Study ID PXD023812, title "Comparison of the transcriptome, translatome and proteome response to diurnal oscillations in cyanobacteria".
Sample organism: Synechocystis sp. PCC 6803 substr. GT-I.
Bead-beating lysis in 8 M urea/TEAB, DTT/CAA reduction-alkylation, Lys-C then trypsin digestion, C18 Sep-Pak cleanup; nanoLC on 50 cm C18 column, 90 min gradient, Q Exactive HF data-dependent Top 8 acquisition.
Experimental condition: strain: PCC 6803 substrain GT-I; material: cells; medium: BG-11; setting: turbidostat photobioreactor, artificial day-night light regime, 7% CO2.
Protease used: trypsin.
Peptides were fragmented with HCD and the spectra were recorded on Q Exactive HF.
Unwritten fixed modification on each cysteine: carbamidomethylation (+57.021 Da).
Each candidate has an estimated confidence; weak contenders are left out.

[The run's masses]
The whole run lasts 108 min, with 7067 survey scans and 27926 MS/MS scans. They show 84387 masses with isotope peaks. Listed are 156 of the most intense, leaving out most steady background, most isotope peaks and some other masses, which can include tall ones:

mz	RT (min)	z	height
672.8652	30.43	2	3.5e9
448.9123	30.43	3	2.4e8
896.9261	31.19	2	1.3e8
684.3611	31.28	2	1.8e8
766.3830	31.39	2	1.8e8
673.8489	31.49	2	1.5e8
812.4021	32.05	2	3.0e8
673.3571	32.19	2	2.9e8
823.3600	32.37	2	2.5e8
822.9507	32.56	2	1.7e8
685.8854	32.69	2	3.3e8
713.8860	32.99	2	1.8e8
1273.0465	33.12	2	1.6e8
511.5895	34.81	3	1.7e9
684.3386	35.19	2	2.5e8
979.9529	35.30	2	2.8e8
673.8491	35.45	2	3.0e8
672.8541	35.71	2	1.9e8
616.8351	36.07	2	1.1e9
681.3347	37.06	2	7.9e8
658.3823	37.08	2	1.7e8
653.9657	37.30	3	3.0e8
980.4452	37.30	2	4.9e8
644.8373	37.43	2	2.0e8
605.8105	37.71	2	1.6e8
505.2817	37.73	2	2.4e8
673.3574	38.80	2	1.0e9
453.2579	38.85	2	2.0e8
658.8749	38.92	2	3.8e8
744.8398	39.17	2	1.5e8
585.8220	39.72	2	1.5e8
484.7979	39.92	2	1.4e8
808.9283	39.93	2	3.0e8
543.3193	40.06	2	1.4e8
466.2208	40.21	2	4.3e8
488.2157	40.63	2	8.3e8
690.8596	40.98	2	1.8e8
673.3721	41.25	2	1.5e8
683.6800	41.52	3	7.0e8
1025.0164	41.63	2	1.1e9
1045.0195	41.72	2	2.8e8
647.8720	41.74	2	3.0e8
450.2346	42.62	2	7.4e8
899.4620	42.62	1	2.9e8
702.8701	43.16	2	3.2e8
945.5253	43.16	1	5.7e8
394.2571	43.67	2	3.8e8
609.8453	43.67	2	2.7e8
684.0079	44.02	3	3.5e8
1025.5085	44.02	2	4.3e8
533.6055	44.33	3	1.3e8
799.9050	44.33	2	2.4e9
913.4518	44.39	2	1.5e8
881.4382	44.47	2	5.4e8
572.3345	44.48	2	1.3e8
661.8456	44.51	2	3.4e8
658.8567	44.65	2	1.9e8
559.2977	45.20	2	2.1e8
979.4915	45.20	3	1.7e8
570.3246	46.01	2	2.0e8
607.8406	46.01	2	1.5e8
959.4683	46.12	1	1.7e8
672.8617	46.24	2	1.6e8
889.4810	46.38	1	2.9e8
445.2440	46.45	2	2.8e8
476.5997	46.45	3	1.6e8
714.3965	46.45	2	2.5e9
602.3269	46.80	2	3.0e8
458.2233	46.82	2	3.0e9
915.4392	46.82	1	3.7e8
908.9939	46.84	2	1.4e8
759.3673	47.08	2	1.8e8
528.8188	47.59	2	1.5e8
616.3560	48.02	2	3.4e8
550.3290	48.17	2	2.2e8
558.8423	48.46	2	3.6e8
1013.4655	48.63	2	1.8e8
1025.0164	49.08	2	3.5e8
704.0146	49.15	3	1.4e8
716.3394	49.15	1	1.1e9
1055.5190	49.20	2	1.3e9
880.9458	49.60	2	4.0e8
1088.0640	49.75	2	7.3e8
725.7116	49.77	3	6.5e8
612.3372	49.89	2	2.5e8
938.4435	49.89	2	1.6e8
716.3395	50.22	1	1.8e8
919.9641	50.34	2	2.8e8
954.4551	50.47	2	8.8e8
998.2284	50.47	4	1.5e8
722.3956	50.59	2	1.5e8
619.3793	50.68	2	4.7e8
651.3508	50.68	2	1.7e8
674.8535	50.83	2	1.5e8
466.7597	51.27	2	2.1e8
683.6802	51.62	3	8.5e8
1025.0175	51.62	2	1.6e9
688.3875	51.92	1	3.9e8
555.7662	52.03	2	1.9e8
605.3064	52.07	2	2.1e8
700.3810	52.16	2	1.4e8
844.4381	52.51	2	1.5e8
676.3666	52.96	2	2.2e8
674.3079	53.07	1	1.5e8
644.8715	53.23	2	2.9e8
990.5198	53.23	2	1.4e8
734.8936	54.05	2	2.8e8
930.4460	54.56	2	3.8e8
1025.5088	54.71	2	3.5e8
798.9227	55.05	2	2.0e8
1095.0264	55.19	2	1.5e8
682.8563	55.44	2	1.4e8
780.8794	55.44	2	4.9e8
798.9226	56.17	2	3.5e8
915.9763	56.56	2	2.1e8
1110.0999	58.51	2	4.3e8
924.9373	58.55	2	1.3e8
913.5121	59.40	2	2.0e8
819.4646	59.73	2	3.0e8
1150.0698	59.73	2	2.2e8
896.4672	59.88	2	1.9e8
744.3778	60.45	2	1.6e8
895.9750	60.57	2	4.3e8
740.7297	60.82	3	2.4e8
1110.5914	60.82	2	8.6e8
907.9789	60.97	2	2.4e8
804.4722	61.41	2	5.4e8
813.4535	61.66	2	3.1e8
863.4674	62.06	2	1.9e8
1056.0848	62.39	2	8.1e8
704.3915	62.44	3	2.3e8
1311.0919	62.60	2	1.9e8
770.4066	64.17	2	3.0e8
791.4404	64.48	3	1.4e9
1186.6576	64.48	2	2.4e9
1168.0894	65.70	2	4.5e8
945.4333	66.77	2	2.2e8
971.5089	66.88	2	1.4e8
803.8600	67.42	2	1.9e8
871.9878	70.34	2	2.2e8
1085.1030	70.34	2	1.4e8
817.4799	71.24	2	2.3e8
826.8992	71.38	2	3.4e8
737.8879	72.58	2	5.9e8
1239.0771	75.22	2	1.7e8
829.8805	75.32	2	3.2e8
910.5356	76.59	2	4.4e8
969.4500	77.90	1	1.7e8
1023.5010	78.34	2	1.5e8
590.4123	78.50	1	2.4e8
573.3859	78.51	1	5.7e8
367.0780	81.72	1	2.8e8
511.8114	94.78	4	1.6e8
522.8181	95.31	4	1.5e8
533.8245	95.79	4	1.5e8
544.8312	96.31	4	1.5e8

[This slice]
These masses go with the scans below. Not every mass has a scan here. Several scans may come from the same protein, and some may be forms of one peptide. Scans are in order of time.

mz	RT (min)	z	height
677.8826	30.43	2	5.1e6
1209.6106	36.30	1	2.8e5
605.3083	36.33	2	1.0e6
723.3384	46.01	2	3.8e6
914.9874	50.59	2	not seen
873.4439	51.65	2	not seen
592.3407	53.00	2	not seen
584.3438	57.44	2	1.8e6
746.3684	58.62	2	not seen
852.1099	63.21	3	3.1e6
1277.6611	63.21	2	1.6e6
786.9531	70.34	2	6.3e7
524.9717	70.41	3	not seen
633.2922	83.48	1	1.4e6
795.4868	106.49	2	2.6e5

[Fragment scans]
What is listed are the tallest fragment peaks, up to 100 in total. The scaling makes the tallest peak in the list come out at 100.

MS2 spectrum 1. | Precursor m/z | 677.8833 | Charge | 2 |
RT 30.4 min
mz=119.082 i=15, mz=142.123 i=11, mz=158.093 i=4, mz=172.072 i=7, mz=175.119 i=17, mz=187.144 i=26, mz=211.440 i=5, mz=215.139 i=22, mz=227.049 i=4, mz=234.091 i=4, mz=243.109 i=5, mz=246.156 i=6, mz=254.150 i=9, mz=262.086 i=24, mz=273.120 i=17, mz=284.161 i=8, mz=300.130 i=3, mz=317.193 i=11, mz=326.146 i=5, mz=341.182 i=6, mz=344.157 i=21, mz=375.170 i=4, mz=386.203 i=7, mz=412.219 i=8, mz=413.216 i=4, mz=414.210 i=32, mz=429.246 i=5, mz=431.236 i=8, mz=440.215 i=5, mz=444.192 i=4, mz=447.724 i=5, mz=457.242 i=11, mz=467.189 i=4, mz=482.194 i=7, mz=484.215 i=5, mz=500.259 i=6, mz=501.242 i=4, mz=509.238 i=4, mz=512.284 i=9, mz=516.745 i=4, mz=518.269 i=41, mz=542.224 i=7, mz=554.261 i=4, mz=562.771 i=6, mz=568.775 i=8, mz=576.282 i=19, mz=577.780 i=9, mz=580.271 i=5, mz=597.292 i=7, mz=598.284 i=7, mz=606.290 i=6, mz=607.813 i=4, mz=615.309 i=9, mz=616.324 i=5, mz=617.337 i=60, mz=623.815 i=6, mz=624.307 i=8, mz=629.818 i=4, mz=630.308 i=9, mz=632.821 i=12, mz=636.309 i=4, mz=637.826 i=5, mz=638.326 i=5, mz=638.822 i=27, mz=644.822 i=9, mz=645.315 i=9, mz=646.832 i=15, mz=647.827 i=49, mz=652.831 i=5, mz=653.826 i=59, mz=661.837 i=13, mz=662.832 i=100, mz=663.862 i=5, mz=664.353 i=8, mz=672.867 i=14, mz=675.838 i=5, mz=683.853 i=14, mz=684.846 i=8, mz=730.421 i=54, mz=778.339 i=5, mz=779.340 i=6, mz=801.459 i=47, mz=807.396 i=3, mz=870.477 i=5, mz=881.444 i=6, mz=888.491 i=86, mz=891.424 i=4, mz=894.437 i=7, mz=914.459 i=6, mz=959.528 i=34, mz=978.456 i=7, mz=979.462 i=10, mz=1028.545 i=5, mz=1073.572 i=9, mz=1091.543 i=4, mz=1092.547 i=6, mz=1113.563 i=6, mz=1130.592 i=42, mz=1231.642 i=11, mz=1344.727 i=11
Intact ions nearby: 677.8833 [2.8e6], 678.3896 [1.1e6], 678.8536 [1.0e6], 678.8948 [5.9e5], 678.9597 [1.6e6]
Putative peptide: unknown

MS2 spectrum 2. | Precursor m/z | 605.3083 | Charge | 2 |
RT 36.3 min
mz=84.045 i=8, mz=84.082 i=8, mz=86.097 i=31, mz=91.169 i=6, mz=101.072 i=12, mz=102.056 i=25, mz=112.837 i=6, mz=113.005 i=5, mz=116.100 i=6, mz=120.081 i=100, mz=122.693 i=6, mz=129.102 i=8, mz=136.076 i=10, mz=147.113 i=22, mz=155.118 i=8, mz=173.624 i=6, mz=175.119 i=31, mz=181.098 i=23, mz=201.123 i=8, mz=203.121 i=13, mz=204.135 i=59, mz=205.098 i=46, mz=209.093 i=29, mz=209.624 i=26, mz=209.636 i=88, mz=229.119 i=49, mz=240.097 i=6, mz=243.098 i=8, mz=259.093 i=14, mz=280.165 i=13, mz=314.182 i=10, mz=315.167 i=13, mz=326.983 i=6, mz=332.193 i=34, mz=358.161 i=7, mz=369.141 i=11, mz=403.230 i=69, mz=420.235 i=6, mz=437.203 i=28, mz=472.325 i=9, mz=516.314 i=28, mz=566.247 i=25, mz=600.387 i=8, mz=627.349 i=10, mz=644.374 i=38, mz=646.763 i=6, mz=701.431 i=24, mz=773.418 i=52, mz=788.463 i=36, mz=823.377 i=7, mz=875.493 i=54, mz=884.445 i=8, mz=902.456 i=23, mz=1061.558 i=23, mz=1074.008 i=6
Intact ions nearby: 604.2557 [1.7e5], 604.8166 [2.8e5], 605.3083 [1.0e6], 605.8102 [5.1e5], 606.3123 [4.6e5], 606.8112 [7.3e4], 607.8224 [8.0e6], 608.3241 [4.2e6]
Putative peptide: (pyro)-QPVEEQIAQGK
Confidence: secure
Protein: Guanylate kinase (gmk, P72648)
Annotated peaks: {"403.230": "y(4)", "204.135": "y(2)", "773.418": "y(7)", "229.119": "int(VE)", "644.374": "y(6)", "332.193": "y(3)", "86.097": "imm(L/I)", "209.093": "b(2)", "437.203": "b(4)", "516.314": "y(5)", "566.247": "b(5)", "102.056": "imm(E)", "902.456": "y(8)", "181.098": "a(2)", "147.113": "y(1)", "259.093": "int(EE)", "315.167": "y(3)-NH3", "280.165": "a(3)", "101.072": "imm(Q)", "627.349": "y(6)-NH3", "314.182": "y(6)-NH3^2", "84.045": "a(1)", "201.123": "int(VE-CO)", "129.102": "y(1)-H2O", "84.082": "imm(K-NH3)", "884.445": "y(8)-H2O", "358.161": "int(VEE)"}
Looks chimeric with: FGESSTQALIR [z=2] - y(1) 175.119, b(2) 205.098, y(4) 472.325, y(5) 600.387, y(6) 701.431, y(7) 788.463, y(8) 875.493, y(10) 1061.558

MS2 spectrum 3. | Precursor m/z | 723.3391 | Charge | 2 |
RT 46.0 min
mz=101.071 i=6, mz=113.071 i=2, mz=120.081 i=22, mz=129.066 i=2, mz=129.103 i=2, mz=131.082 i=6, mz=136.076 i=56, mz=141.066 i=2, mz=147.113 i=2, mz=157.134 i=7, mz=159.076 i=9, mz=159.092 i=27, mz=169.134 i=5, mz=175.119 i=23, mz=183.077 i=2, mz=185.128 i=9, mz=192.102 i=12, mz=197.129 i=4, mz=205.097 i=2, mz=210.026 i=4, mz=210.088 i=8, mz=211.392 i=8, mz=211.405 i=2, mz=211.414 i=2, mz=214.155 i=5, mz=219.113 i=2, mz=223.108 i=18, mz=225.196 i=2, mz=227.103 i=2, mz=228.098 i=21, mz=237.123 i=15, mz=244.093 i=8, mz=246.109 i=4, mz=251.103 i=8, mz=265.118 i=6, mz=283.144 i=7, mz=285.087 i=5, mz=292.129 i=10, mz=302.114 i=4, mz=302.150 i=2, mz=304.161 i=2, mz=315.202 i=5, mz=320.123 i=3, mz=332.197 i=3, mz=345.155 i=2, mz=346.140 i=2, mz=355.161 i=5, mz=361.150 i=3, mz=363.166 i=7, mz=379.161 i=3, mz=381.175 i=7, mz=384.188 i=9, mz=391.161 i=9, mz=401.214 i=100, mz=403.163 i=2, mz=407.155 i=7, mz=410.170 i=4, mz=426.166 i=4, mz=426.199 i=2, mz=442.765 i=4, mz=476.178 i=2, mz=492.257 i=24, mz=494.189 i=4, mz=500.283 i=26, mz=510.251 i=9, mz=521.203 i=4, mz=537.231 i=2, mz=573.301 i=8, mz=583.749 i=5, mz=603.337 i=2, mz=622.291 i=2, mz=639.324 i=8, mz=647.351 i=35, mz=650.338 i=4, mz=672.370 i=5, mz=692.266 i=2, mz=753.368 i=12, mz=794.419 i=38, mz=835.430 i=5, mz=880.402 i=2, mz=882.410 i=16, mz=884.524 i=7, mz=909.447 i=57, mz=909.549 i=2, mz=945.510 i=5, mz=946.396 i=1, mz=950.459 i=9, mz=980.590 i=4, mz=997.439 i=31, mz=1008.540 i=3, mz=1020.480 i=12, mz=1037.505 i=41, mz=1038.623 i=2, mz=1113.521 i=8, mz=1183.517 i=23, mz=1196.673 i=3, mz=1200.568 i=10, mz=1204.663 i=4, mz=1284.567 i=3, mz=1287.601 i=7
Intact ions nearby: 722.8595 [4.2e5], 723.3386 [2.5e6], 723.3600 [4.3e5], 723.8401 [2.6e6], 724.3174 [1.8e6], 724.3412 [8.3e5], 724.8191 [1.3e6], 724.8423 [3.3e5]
Putative peptide: ASSYQDFFVPER
Confidence: secure
Protein: site-specific DNA-methyltransferase (adenine-specific) (slr6095, Q6YRQ9)
Annotated peaks: {"401.214": "y(3)", "909.447": "y(7)", "136.076": "imm(Y)", "1037.505": "y(8)", "794.419": "y(6)", "647.351": "y(5)", "500.283": "y(4)", "175.119": "y(1)", "120.081": "imm(F)", "228.098": "b(3)-H2O", "223.108": "int(SY-CO)", "1020.480": "y(8)-NH3", "1200.568": "y(9)", "292.129": "int(YQ)", "391.161": "b(4)-H2O", "384.188": "y(3)-NH3", "510.251": "y(8)-H2O^2", "159.076": "b(2)", "251.103": "int(SY)", "244.093": "int(QD)", "1287.601": "y(10)", "407.155": "int(YQD)", "101.071": "imm(Q)", "131.082": "a(2)", "169.134": "int(VP-CO)", "494.189": "int(SYQD)", "410.170": "int(DFF)", "197.129": "int(VP)", "246.109": "b(3)", "379.161": "int(SYQ)", "361.150": "int(SYQ-H2O)", "227.103": "int(PE)", "304.161": "y(2)", "537.231": "b(5)", "141.066": "b(2)-H2O", "946.396": "b(8)"}
Looks chimeric with: LAFYDYVGNSPAK [z=2] - y(1) 147.113, b(2) 185.128, y(3) 315.202, b(3) 332.197, y(6) 573.301, y(7) 672.370, y(8) 835.430, y(9) 950.459, y(10) 1113.521

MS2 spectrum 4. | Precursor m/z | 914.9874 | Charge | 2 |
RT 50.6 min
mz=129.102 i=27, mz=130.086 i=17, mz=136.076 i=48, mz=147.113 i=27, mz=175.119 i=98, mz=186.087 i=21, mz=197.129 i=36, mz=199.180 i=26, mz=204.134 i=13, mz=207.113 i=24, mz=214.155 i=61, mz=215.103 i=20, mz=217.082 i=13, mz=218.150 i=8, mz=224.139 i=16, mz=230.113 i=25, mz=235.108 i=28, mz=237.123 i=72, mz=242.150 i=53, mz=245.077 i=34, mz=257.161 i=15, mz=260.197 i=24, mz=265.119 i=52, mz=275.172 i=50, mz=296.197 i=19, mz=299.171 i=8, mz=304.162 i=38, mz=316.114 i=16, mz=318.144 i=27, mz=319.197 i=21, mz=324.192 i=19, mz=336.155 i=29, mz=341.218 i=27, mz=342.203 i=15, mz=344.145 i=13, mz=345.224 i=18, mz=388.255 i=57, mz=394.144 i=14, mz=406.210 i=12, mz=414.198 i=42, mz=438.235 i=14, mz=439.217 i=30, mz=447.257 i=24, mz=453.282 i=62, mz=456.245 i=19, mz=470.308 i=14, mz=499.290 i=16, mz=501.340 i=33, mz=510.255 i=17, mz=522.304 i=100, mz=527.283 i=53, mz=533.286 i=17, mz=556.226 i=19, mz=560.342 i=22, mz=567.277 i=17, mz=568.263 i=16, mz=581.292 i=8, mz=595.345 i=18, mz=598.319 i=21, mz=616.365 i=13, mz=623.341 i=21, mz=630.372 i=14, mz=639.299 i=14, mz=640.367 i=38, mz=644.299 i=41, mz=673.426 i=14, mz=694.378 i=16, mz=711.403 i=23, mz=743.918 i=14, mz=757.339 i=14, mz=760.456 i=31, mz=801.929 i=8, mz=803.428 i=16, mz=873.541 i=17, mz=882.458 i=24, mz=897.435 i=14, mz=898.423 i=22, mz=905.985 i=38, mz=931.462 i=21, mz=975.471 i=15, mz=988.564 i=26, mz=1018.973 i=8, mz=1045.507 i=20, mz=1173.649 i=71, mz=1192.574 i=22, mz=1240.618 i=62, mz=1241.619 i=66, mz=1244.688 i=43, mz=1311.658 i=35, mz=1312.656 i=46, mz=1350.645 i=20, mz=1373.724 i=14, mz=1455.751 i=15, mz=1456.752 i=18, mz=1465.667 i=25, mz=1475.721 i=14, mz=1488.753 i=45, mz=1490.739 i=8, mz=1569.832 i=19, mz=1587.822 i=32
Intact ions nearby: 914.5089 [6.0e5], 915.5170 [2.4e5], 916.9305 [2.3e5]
Putative peptide: QLVDEAGQDLSLLQTAK
Confidence: secure
Protein: Prephenate dehydrogenase (tyrA, P73906)
Annotated peaks: {"1173.649": "y(11)", "214.155": "a(2)", "242.150": "b(2)", "1488.753": "y(14)", "1244.688": "y(12)", "414.198": "int(GQDL)", "905.985": "precursor-H2O^2", "1587.822": "y(15)", "760.456": "y(7)", "439.217": "b(4)-NH3", "147.113": "y(1)", "129.102": "y(1)-H2O", "341.218": "b(3)", "988.564": "y(9)", "447.257": "y(4)", "560.342": "y(5)", "319.197": "y(3)", "324.192": "b(3)-NH3", "456.245": "b(4)", "567.277": "b(5)-H2O", "130.086": "y(1)-NH3", "873.541": "y(8)", "568.263": "b(5)-NH3", "224.139": "b(2)-H2O", "316.114": "int(DEA)", "673.426": "y(6)", "1373.724": "y(13)", "438.235": "b(4)-H2O", "639.299": "b(6)-NH3", "344.145": "int(VDE)", "218.150": "y(2)"}

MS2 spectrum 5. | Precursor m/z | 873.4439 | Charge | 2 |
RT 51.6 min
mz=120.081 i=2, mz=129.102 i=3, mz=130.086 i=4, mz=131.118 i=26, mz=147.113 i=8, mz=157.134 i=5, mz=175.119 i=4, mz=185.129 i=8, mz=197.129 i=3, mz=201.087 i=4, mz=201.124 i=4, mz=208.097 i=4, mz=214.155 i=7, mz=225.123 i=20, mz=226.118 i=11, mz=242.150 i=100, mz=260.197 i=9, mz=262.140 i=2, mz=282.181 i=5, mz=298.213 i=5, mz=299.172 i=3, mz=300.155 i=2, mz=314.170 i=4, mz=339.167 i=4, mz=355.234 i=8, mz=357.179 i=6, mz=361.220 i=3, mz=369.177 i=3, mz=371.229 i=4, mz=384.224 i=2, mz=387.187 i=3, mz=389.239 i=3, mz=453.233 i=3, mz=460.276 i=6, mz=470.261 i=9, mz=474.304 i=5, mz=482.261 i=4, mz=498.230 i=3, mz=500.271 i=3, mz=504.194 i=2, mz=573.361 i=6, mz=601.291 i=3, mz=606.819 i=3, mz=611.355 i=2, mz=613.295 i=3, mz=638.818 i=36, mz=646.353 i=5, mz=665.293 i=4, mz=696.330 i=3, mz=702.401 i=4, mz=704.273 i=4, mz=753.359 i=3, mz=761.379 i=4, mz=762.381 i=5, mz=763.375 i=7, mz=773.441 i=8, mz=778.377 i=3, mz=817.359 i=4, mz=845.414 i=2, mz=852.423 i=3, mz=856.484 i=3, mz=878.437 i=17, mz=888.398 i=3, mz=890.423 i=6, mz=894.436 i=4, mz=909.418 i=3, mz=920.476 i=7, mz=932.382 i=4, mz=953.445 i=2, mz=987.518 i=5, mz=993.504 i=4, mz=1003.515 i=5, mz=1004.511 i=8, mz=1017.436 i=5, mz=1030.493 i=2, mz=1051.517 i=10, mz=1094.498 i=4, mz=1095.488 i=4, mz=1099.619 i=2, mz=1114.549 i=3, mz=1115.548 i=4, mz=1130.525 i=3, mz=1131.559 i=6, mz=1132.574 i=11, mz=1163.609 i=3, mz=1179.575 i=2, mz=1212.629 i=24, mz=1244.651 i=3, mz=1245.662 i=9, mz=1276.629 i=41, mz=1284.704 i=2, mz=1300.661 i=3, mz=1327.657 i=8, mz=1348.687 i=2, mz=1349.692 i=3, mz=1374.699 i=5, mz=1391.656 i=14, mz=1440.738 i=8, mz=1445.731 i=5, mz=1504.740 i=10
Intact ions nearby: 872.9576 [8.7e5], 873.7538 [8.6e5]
Putative peptide: LQIDPQMM(ox)AELAEIK
Confidence: probable
Protein: Signal recognition particle protein (ffh, P74214)
Annotated peaks: {"242.150": "b(2)", "1276.629": "y(11)", "638.818": "y(11)^2", "1212.629": "y(11)-CH4SO", "225.123": "b(2)-NH3", "1391.656": "y(12)", "226.118": "int(PQ)", "1051.517": "y(9)", "1504.740": "y(13)", "470.261": "b(4)", "260.197": "y(2)", "1327.657": "y(12)-CH4SO", "773.441": "y(7)", "1440.738": "y(13)-CH4SO", "355.234": "b(3)", "147.113": "y(1)", "920.476": "y(8)", "214.155": "a(2)", "357.179": "int(QID)", "460.276": "y(4)", "573.361": "y(5)", "987.518": "y(9)-CH4SO", "371.229": "y(3)-H2O", "704.273": "int(PQMM(ox)AE)", "130.086": "y(1)-NH3", "314.170": "int(AEL)", "201.087": "int(AE)", "702.401": "y(6)", "606.819": "y(11)-CH4SO^2", "129.102": "y(1)-H2O", "389.239": "y(3)", "453.233": "b(4)-NH3", "696.330": "y(12)^2", "504.194": "int(PQMM(ox))", "1179.575": "y(10)"}
Looks chimeric with: IALVNAGIVGM(ox)TVSEVR [z=2] - y(1) 175.119, b(2) 185.129, b(3) 298.213, y(8) 894.436, y(9) 993.504, y(11) 1163.609, y(13) 1348.687

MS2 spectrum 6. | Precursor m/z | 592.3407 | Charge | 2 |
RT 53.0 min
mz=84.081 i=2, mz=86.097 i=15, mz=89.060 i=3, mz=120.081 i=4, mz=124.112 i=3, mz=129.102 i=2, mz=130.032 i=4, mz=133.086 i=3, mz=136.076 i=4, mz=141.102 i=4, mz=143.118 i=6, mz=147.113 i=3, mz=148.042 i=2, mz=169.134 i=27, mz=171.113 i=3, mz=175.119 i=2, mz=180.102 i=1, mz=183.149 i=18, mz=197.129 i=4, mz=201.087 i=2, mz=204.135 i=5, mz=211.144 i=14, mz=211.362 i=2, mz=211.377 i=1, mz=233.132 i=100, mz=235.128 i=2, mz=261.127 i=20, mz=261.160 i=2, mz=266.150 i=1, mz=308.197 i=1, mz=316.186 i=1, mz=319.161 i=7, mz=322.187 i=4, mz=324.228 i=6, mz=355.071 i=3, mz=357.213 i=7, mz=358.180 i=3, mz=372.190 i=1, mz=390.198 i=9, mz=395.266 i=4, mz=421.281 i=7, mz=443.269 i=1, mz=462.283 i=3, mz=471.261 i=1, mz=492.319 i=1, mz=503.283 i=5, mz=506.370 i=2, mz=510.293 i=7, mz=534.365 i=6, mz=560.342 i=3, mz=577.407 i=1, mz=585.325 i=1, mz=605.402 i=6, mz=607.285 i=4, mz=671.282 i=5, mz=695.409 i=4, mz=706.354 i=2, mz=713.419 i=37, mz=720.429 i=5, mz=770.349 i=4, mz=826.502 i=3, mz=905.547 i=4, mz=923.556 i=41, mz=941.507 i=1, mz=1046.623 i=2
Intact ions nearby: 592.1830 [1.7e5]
Putative peptide: M(ox)LPLPLIAN(deam)GK
Confidence: secure
Protein: NAD(P)H-quinone oxidoreductase subunit N (ndhN, P74069)
Annotated peaks: {"233.132": "a(2)", "923.556": "y(9)", "713.419": "y(7)", "261.127": "b(2)", "183.149": "int(LP-CO)", "86.097": "imm(L/I)", "211.144": "int(LP)", "390.198": "y(4)", "357.213": "y(7)^2", "421.281": "int(LPLP)", "319.161": "y(3)", "510.293": "int(PLIAN(deam))", "324.228": "int(LPL)", "605.402": "int(PLPLIA)", "534.365": "int(PLPLI)", "204.135": "y(2)", "503.283": "y(5)", "395.266": "int(PLIA)", "197.129": "b(2)-CH4SO", "462.283": "y(9)^2", "147.113": "y(1)", "358.180": "b(3)", "826.502": "y(8)", "560.342": "precursor-CH4SO^2", "129.102": "y(1)-H2O", "84.081": "imm(K-NH3)", "372.190": "y(4)-H2O", "471.261": "b(4)", "308.197": "int(PLP)", "443.269": "a(4)"}

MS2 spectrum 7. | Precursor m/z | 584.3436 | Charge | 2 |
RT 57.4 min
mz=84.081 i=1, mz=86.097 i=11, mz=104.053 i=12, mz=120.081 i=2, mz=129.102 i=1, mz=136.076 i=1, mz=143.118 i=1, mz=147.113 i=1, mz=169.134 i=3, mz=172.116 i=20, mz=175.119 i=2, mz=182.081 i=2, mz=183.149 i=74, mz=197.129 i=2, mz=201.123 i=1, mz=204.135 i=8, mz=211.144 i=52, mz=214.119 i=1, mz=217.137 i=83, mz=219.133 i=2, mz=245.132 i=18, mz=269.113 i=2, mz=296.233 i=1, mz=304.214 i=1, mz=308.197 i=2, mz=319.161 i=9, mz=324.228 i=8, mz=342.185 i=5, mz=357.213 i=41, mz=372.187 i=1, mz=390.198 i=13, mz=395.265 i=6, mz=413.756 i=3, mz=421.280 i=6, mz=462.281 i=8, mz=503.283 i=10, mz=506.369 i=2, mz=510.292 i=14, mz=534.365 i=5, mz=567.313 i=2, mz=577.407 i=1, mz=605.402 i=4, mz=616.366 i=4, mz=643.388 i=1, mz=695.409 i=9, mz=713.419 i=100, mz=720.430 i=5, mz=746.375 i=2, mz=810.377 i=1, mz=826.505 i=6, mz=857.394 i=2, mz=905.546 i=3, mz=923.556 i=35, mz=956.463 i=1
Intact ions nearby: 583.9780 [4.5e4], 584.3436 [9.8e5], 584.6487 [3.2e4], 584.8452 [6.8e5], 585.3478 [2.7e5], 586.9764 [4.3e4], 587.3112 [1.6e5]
Against scan 6, this peptide measures about 15.99 Da lighter. Shared peaks include that scan's y(3), y(4), y(5), y(7), y(7)^2, y(8), y(9) and y(9)^2. Shifted by that mass: that scan's b(2) to 245.132, b(3) to 342.185.
Putative peptide: MLPLPLIAN(deam)GK
Confidence: secure
Protein: NAD(P)H-quinone oxidoreductase subunit N (ndhN, P74069)
Annotated peaks: {"713.419": "y(7)", "217.137": "a(2)", "183.149": "int(LP-CO)", "211.144": "int(LP)", "357.213": "y(7)^2", "923.556": "y(9)", "245.132": "b(2)", "510.292": "int(PLIAN(deam))", "390.198": "y(4)", "104.053": "imm(M)", "86.097": "imm(L/I)", "503.283": "y(5)", "319.161": "y(3)", "462.281": "y(9)^2", "204.135": "y(2)", "324.228": "int(LPL)", "395.265": "int(PLIA)", "421.280": "int(LPLP)", "826.505": "y(8)", "342.185": "b(3)", "534.365": "int(PLPLI)", "605.402": "int(PLPLIA)", "616.366": "y(6)", "413.756": "y(8)^2", "308.197": "int(PLP)", "567.313": "int(PLIAN(deam)G)", "372.187": "y(4)-H2O", "129.102": "y(1)-H2O", "147.113": "y(1)", "84.081": "imm(K-NH3)"}

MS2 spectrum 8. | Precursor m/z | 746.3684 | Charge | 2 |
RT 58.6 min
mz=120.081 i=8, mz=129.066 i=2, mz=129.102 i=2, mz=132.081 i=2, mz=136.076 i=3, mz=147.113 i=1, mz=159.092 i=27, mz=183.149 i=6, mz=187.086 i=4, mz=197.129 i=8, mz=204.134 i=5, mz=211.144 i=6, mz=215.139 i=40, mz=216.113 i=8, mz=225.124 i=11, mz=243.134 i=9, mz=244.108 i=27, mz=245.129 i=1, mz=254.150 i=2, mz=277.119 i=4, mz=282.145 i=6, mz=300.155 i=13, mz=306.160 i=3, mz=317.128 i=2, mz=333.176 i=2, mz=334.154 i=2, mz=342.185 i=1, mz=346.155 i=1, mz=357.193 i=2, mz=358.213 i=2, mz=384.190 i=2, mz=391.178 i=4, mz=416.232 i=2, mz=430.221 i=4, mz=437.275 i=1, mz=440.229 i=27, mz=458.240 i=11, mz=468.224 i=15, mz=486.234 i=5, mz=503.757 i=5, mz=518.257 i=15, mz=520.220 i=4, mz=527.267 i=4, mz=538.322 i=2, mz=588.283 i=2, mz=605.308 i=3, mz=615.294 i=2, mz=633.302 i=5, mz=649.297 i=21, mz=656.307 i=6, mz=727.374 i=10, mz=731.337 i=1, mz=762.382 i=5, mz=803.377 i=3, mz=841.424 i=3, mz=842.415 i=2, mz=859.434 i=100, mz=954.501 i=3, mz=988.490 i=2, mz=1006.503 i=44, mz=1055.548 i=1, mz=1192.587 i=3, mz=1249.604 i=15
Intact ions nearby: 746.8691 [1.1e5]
Putative peptide: EIGWFPIMGQEGK
Confidence: secure
Protein: Slr0541 protein (slr0541, Q55488)
Annotated peaks: {"859.434": "y(8)", "1006.503": "y(9)", "215.139": "a(2)", "159.092": "imm(W)", "244.108": "int(GW)", "649.297": "y(6)", "1249.604": "y(11)", "468.224": "b(4)-H2O", "518.257": "y(5)", "300.155": "b(3)", "225.124": "b(2)-H2O", "458.240": "a(4)", "243.134": "b(2)", "120.081": "imm(F)", "216.113": "int(GW-CO)", "282.145": "b(3)-H2O", "656.307": "int(PIMGQE)", "211.144": "int(PI)", "183.149": "int(PI-CO)", "486.234": "b(4)", "633.302": "b(5)", "204.134": "y(2)", "762.382": "y(7)", "503.757": "y(9)^2", "430.221": "y(8)^2", "391.178": "int(GWF)", "527.267": "int(PIMGQ)", "1192.587": "y(10)", "605.308": "a(5)", "306.160": "int(WF-CO)", "841.424": "y(8)-H2O", "988.490": "y(9)-H2O", "842.415": "y(8)-NH3", "333.176": "y(3)", "615.294": "b(5)-H2O", "129.102": "y(1)-H2O", "334.154": "int(WF)", "317.128": "int(MGQ)", "357.193": "int(IGW)", "588.283": "y(10)-NH3^2", "358.213": "int(FPI)", "342.185": "int(PIM)", "245.129": "int(FP)", "147.113": "y(1)"}

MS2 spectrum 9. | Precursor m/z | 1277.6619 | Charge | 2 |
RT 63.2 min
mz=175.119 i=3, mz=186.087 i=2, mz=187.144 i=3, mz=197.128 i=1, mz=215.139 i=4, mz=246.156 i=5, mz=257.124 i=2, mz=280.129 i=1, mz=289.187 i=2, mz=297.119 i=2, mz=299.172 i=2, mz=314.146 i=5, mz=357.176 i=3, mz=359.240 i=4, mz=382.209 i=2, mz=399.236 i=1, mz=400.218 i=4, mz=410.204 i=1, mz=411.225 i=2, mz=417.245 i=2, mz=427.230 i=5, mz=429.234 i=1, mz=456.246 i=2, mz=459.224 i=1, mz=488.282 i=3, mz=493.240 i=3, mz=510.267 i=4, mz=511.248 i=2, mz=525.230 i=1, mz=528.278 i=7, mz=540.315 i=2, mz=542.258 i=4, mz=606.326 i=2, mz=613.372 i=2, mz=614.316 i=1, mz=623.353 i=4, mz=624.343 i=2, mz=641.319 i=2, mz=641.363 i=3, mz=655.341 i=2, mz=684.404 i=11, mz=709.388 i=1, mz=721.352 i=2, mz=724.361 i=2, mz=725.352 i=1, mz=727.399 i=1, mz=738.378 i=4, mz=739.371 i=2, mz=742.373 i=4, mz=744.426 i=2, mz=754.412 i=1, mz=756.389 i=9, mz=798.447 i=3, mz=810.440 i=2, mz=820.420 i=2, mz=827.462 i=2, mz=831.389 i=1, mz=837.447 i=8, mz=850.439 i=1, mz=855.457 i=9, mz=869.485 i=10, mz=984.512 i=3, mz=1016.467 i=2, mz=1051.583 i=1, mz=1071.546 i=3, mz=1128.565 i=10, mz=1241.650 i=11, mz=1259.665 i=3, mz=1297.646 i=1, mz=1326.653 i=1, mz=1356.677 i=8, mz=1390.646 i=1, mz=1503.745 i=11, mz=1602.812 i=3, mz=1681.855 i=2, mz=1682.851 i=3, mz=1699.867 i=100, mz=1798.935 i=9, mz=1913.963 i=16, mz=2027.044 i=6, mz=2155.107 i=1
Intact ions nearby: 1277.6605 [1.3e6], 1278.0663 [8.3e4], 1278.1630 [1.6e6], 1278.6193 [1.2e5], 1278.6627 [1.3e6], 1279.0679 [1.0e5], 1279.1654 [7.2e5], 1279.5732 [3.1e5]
Putative peptide: TLGQQIDVPVFDLGSDANPVEIAR
Confidence: secure
Protein: Signal recognition particle protein (ffh, P74214)
Annotated peaks: {"1699.867": "y(16)", "1913.963": "y(18)", "684.404": "y(6)", "1241.650": "y(12)", "1503.745": "y(14)", "1128.565": "y(11)", "869.485": "y(8)", "855.457": "b(8)", "1798.935": "y(17)", "756.389": "b(7)", "1356.677": "y(13)", "837.447": "b(8)-H2O", "528.278": "b(5)", "2027.044": "y(19)", "314.146": "int(GQQ)", "427.230": "int(LGQQ)", "246.156": "y(2)", "400.218": "b(4)", "359.240": "y(3)", "510.267": "b(5)-H2O", "623.353": "b(6)-H2O", "215.139": "b(2)", "738.378": "b(7)-H2O", "798.447": "y(7)", "641.363": "b(6)", "488.282": "y(4)", "175.119": "y(1)", "1071.546": "y(10)", "1682.851": "y(16)-NH3", "984.512": "y(9)", "1602.812": "y(15)", "357.176": "int(QID)", "187.144": "a(2)", "186.087": "int(GQ)", "411.225": "int(DVPV)", "827.462": "a(8)", "1681.855": "y(16)-H2O", "511.248": "b(5)-NH3", "299.172": "int(LGQ)", "257.124": "int(QQ)", "382.209": "b(4)-H2O", "456.246": "int(QIDV)", "613.372": "a(6)", "850.439": "y(16)^2", "1051.583": "b(10)", "197.128": "b(2)-H2O", "459.224": "int(PVFD)", "2155.107": "y(20)"}

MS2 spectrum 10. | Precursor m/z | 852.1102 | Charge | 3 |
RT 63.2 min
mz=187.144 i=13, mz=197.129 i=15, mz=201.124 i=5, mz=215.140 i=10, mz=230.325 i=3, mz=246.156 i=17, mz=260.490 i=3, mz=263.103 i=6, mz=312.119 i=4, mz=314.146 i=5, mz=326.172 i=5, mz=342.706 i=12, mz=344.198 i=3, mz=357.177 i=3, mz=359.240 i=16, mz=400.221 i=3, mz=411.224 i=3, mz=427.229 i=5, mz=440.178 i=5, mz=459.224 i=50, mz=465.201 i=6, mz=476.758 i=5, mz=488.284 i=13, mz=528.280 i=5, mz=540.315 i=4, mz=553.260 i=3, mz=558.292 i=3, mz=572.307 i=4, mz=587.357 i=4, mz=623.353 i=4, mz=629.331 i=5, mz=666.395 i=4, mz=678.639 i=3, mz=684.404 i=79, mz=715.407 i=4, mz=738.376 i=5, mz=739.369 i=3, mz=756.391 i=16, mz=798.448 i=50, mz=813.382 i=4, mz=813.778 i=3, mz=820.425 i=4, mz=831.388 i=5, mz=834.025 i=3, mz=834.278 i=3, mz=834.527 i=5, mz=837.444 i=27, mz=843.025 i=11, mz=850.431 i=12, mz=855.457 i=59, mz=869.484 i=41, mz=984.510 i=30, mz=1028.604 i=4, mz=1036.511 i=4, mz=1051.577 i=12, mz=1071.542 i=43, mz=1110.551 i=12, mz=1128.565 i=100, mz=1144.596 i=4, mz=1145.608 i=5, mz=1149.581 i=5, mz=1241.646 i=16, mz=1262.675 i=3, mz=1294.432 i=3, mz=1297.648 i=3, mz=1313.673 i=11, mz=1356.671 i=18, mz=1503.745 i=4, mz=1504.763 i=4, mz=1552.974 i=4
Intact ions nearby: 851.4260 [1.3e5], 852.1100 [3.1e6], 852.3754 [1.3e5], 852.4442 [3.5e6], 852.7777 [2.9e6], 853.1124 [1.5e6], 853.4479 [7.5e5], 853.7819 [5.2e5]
The same neutral mass as scan 9, at another charge and at about the same time. Shared peaks include scan 9's y(8), y(9), y(10), y(11), y(12), y(13), y(14) and y(16)^2.
Putative peptide: TLGQQIDVPVFDLGSDANPVEIAR
Confidence: secure
Protein: Signal recognition particle protein (ffh, P74214)
Annotated peaks: {"1128.565": "y(11)", "684.404": "y(6)", "855.457": "b(8)", "798.448": "y(7)", "459.224": "int(PVFD)", "1071.542": "y(10)", "869.484": "y(8)", "984.510": "y(9)", "837.444": "b(8)-H2O", "1356.671": "y(13)", "246.156": "y(2)", "359.240": "y(3)", "756.391": "b(7)", "1241.646": "y(12)", "197.129": "b(2)-H2O", "187.144": "a(2)", "488.284": "y(4)", "850.431": "y(16)^2", "1051.577": "b(10)", "342.706": "y(6)^2", "1110.551": "y(11)-H2O", "1313.673": "b(12)", "215.140": "b(2)", "263.103": "int(FD)", "326.172": "int(PVE)", "738.376": "b(7)-H2O", "314.146": "int(GQQ)", "528.280": "b(5)", "427.229": "int(LGQQ)", "629.331": "int(PVFDLG)", "572.307": "int(PVFDL)", "623.353": "b(6)-H2O", "1503.745": "y(14)", "587.357": "y(5)", "666.395": "y(6)-H2O", "739.369": "b(7)-NH3", "357.177": "int(QID)", "411.224": "int(DVPV)", "344.198": "int(PVF)", "400.221": "b(4)"}

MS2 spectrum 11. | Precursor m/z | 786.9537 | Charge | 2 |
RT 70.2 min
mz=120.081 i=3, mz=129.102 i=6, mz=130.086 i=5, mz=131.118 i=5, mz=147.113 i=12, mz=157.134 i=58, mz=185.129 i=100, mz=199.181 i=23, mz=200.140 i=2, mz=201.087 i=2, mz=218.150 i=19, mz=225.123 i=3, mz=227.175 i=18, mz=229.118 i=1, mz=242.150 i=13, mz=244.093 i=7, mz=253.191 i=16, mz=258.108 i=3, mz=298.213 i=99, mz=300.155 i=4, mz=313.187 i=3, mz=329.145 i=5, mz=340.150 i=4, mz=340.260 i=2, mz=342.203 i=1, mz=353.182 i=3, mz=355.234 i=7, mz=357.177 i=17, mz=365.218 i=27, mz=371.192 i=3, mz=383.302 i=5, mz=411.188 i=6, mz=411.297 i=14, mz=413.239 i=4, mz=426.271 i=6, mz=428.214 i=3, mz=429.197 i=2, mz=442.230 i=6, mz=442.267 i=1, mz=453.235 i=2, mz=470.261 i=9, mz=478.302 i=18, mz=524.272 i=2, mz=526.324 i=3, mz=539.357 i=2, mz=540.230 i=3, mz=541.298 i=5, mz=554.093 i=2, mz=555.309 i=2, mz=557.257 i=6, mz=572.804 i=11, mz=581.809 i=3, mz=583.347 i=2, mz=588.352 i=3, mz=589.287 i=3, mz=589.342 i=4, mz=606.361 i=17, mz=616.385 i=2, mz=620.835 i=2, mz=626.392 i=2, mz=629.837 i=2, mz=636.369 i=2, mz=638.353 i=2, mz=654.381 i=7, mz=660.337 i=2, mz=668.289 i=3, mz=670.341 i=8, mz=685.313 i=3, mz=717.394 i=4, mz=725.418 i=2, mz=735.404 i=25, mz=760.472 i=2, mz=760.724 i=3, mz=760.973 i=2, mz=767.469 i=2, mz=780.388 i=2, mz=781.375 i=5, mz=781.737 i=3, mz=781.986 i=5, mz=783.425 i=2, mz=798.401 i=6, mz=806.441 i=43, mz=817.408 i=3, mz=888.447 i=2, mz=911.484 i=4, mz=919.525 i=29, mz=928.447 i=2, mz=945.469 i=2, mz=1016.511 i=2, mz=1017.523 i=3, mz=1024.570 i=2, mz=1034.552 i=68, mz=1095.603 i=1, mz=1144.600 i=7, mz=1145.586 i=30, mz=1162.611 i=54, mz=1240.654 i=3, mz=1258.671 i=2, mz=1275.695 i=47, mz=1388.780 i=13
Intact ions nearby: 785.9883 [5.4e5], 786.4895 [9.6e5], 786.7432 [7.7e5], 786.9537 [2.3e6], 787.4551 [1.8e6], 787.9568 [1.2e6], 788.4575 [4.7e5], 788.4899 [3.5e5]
Putative peptide: AIILQDLAEQLFAK
Confidence: secure
Protein: Citrate synthase (gltA, Q59977)
Annotated peaks: {"185.129": "b(2)", "298.213": "b(3)", "1034.552": "y(9)", "157.134": "a(2)", "1162.611": "y(10)", "1275.695": "y(11)", "806.441": "y(7)", "1145.586": "y(10)-NH3", "919.525": "y(8)", "365.218": "y(3)", "735.404": "y(6)", "199.181": "int(II-CO)", "218.150": "y(2)", "227.175": "int(II)", "478.302": "y(4)", "606.361": "y(5)", "357.177": "int(LQD)", "411.297": "b(4)", "242.150": "int(LQ)", "1388.780": "y(12)", "147.113": "y(1)", "572.804": "y(10)-H2O^2", "470.261": "int(ILQD)", "654.381": "b(6)", "355.234": "int(ILQ)", "244.093": "int(QD)", "1144.600": "y(10)-H2O", "442.230": "int(LAEQ)", "129.102": "y(1)-H2O", "383.302": "a(4)", "329.145": "int(AEQ)", "130.086": "y(1)-NH3", "300.155": "int(DLA)", "717.394": "y(6)-H2O", "428.214": "int(QDLA)", "371.192": "int(EQL)", "581.809": "y(10)^2", "258.108": "int(EQ)", "1017.523": "y(9)-NH3", "353.182": "int(EQL-H2O)", "120.081": "imm(F)", "429.197": "int(DLAE)", "200.140": "y(2)-H2O", "201.087": "int(AE)", "539.357": "b(5)", "1258.671": "y(11)-NH3", "767.469": "b(7)", "638.353": "y(11)^2", "636.369": "b(6)-H2O", "629.837": "y(11)-NH3^2", "626.392": "a(6)", "340.260": "int(IIL)", "229.118": "int(DL)", "1095.603": "b(10)"}

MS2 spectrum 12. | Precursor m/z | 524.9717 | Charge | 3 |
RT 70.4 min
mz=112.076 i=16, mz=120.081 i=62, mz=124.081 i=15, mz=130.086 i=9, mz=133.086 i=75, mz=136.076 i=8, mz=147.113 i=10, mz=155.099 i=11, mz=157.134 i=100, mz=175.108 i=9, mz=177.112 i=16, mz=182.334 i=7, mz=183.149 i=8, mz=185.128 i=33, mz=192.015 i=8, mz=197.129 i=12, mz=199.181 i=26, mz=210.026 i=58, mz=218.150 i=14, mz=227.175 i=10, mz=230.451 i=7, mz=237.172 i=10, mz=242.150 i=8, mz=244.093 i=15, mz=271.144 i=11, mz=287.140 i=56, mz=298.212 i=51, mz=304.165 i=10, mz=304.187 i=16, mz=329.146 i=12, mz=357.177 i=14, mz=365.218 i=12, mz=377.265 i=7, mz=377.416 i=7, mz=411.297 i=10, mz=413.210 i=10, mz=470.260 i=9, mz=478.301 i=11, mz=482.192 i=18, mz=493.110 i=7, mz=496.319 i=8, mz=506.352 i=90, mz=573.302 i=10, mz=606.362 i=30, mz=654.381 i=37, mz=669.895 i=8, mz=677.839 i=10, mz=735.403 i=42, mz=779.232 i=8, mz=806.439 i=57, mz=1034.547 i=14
Same neutral mass as scan 11, at another charge and at about the same time. Recurring here: that scan's y(1), y(2), y(3), y(4), y(5), y(6), y(7) and y(9).
Putative peptide: AIILQDLAEQLFAK
Confidence: secure
Protein: Citrate synthase (gltA, Q59977)
Annotated peaks: {"157.134": "a(2)", "120.081": "imm(F)", "806.439": "y(7)", "298.212": "b(3)", "735.403": "y(6)", "654.381": "b(6)", "185.128": "b(2)", "606.362": "y(5)", "199.181": "int(II-CO)", "244.093": "int(QD)", "1034.547": "y(9)", "357.177": "int(LQD)", "218.150": "y(2)", "365.218": "y(3)", "329.146": "int(AEQ)", "478.301": "y(4)", "411.297": "b(4)", "227.175": "int(II)", "147.113": "y(1)", "130.086": "y(1)-NH3", "470.260": "int(ILQD)", "242.150": "int(LQ)"}

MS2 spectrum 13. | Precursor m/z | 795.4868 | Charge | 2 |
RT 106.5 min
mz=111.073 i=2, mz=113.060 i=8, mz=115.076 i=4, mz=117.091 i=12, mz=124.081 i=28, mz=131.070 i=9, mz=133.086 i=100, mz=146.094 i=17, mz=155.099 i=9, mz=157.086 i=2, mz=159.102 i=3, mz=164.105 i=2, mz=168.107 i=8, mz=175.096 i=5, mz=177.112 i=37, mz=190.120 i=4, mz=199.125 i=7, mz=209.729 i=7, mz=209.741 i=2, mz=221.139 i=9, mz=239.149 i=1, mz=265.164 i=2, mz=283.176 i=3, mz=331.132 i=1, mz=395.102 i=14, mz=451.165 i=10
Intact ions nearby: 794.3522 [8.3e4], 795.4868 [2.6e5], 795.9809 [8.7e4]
Putative peptide: unidentified

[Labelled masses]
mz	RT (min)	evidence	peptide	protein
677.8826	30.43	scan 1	unassigned	-
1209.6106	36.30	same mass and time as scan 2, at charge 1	(pyro)-QPVEEQIAQGK	gmk
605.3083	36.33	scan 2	(pyro)-QPVEEQIAQGK	gmk
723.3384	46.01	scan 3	ASSYQDFFVPER	site-specific DNA-methyltransferase (adenine-specific) (Q6YRQ9)
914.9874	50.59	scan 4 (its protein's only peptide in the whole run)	QLVDEAGQDLSLLQTAK	tyrA (rests on one peptide)
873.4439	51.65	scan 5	LQIDPQMM(ox)AELAEIK	ffh
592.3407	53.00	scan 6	M(ox)LPLPLIAN(deam)GK	ndhN
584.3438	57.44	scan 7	MLPLPLIAN(deam)GK	ndhN
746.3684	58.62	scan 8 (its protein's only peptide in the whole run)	EIGWFPIMGQEGK	Slr0541 protein (Q55488) (rests on one peptide)
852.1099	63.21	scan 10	TLGQQIDVPVFDLGSDANPVEIAR	ffh
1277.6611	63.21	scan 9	TLGQQIDVPVFDLGSDANPVEIAR	ffh
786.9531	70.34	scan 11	AIILQDLAEQLFAK	gltA
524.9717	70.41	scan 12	AIILQDLAEQLFAK	gltA
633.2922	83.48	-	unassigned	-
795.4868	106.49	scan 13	unassigned	-

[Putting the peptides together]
- Scans 5, 9 and 10: 2 peptides of Signal recognition particle protein (ffh, P74214). These scans cover residues 149-172 and 194-208 of its 482 residues.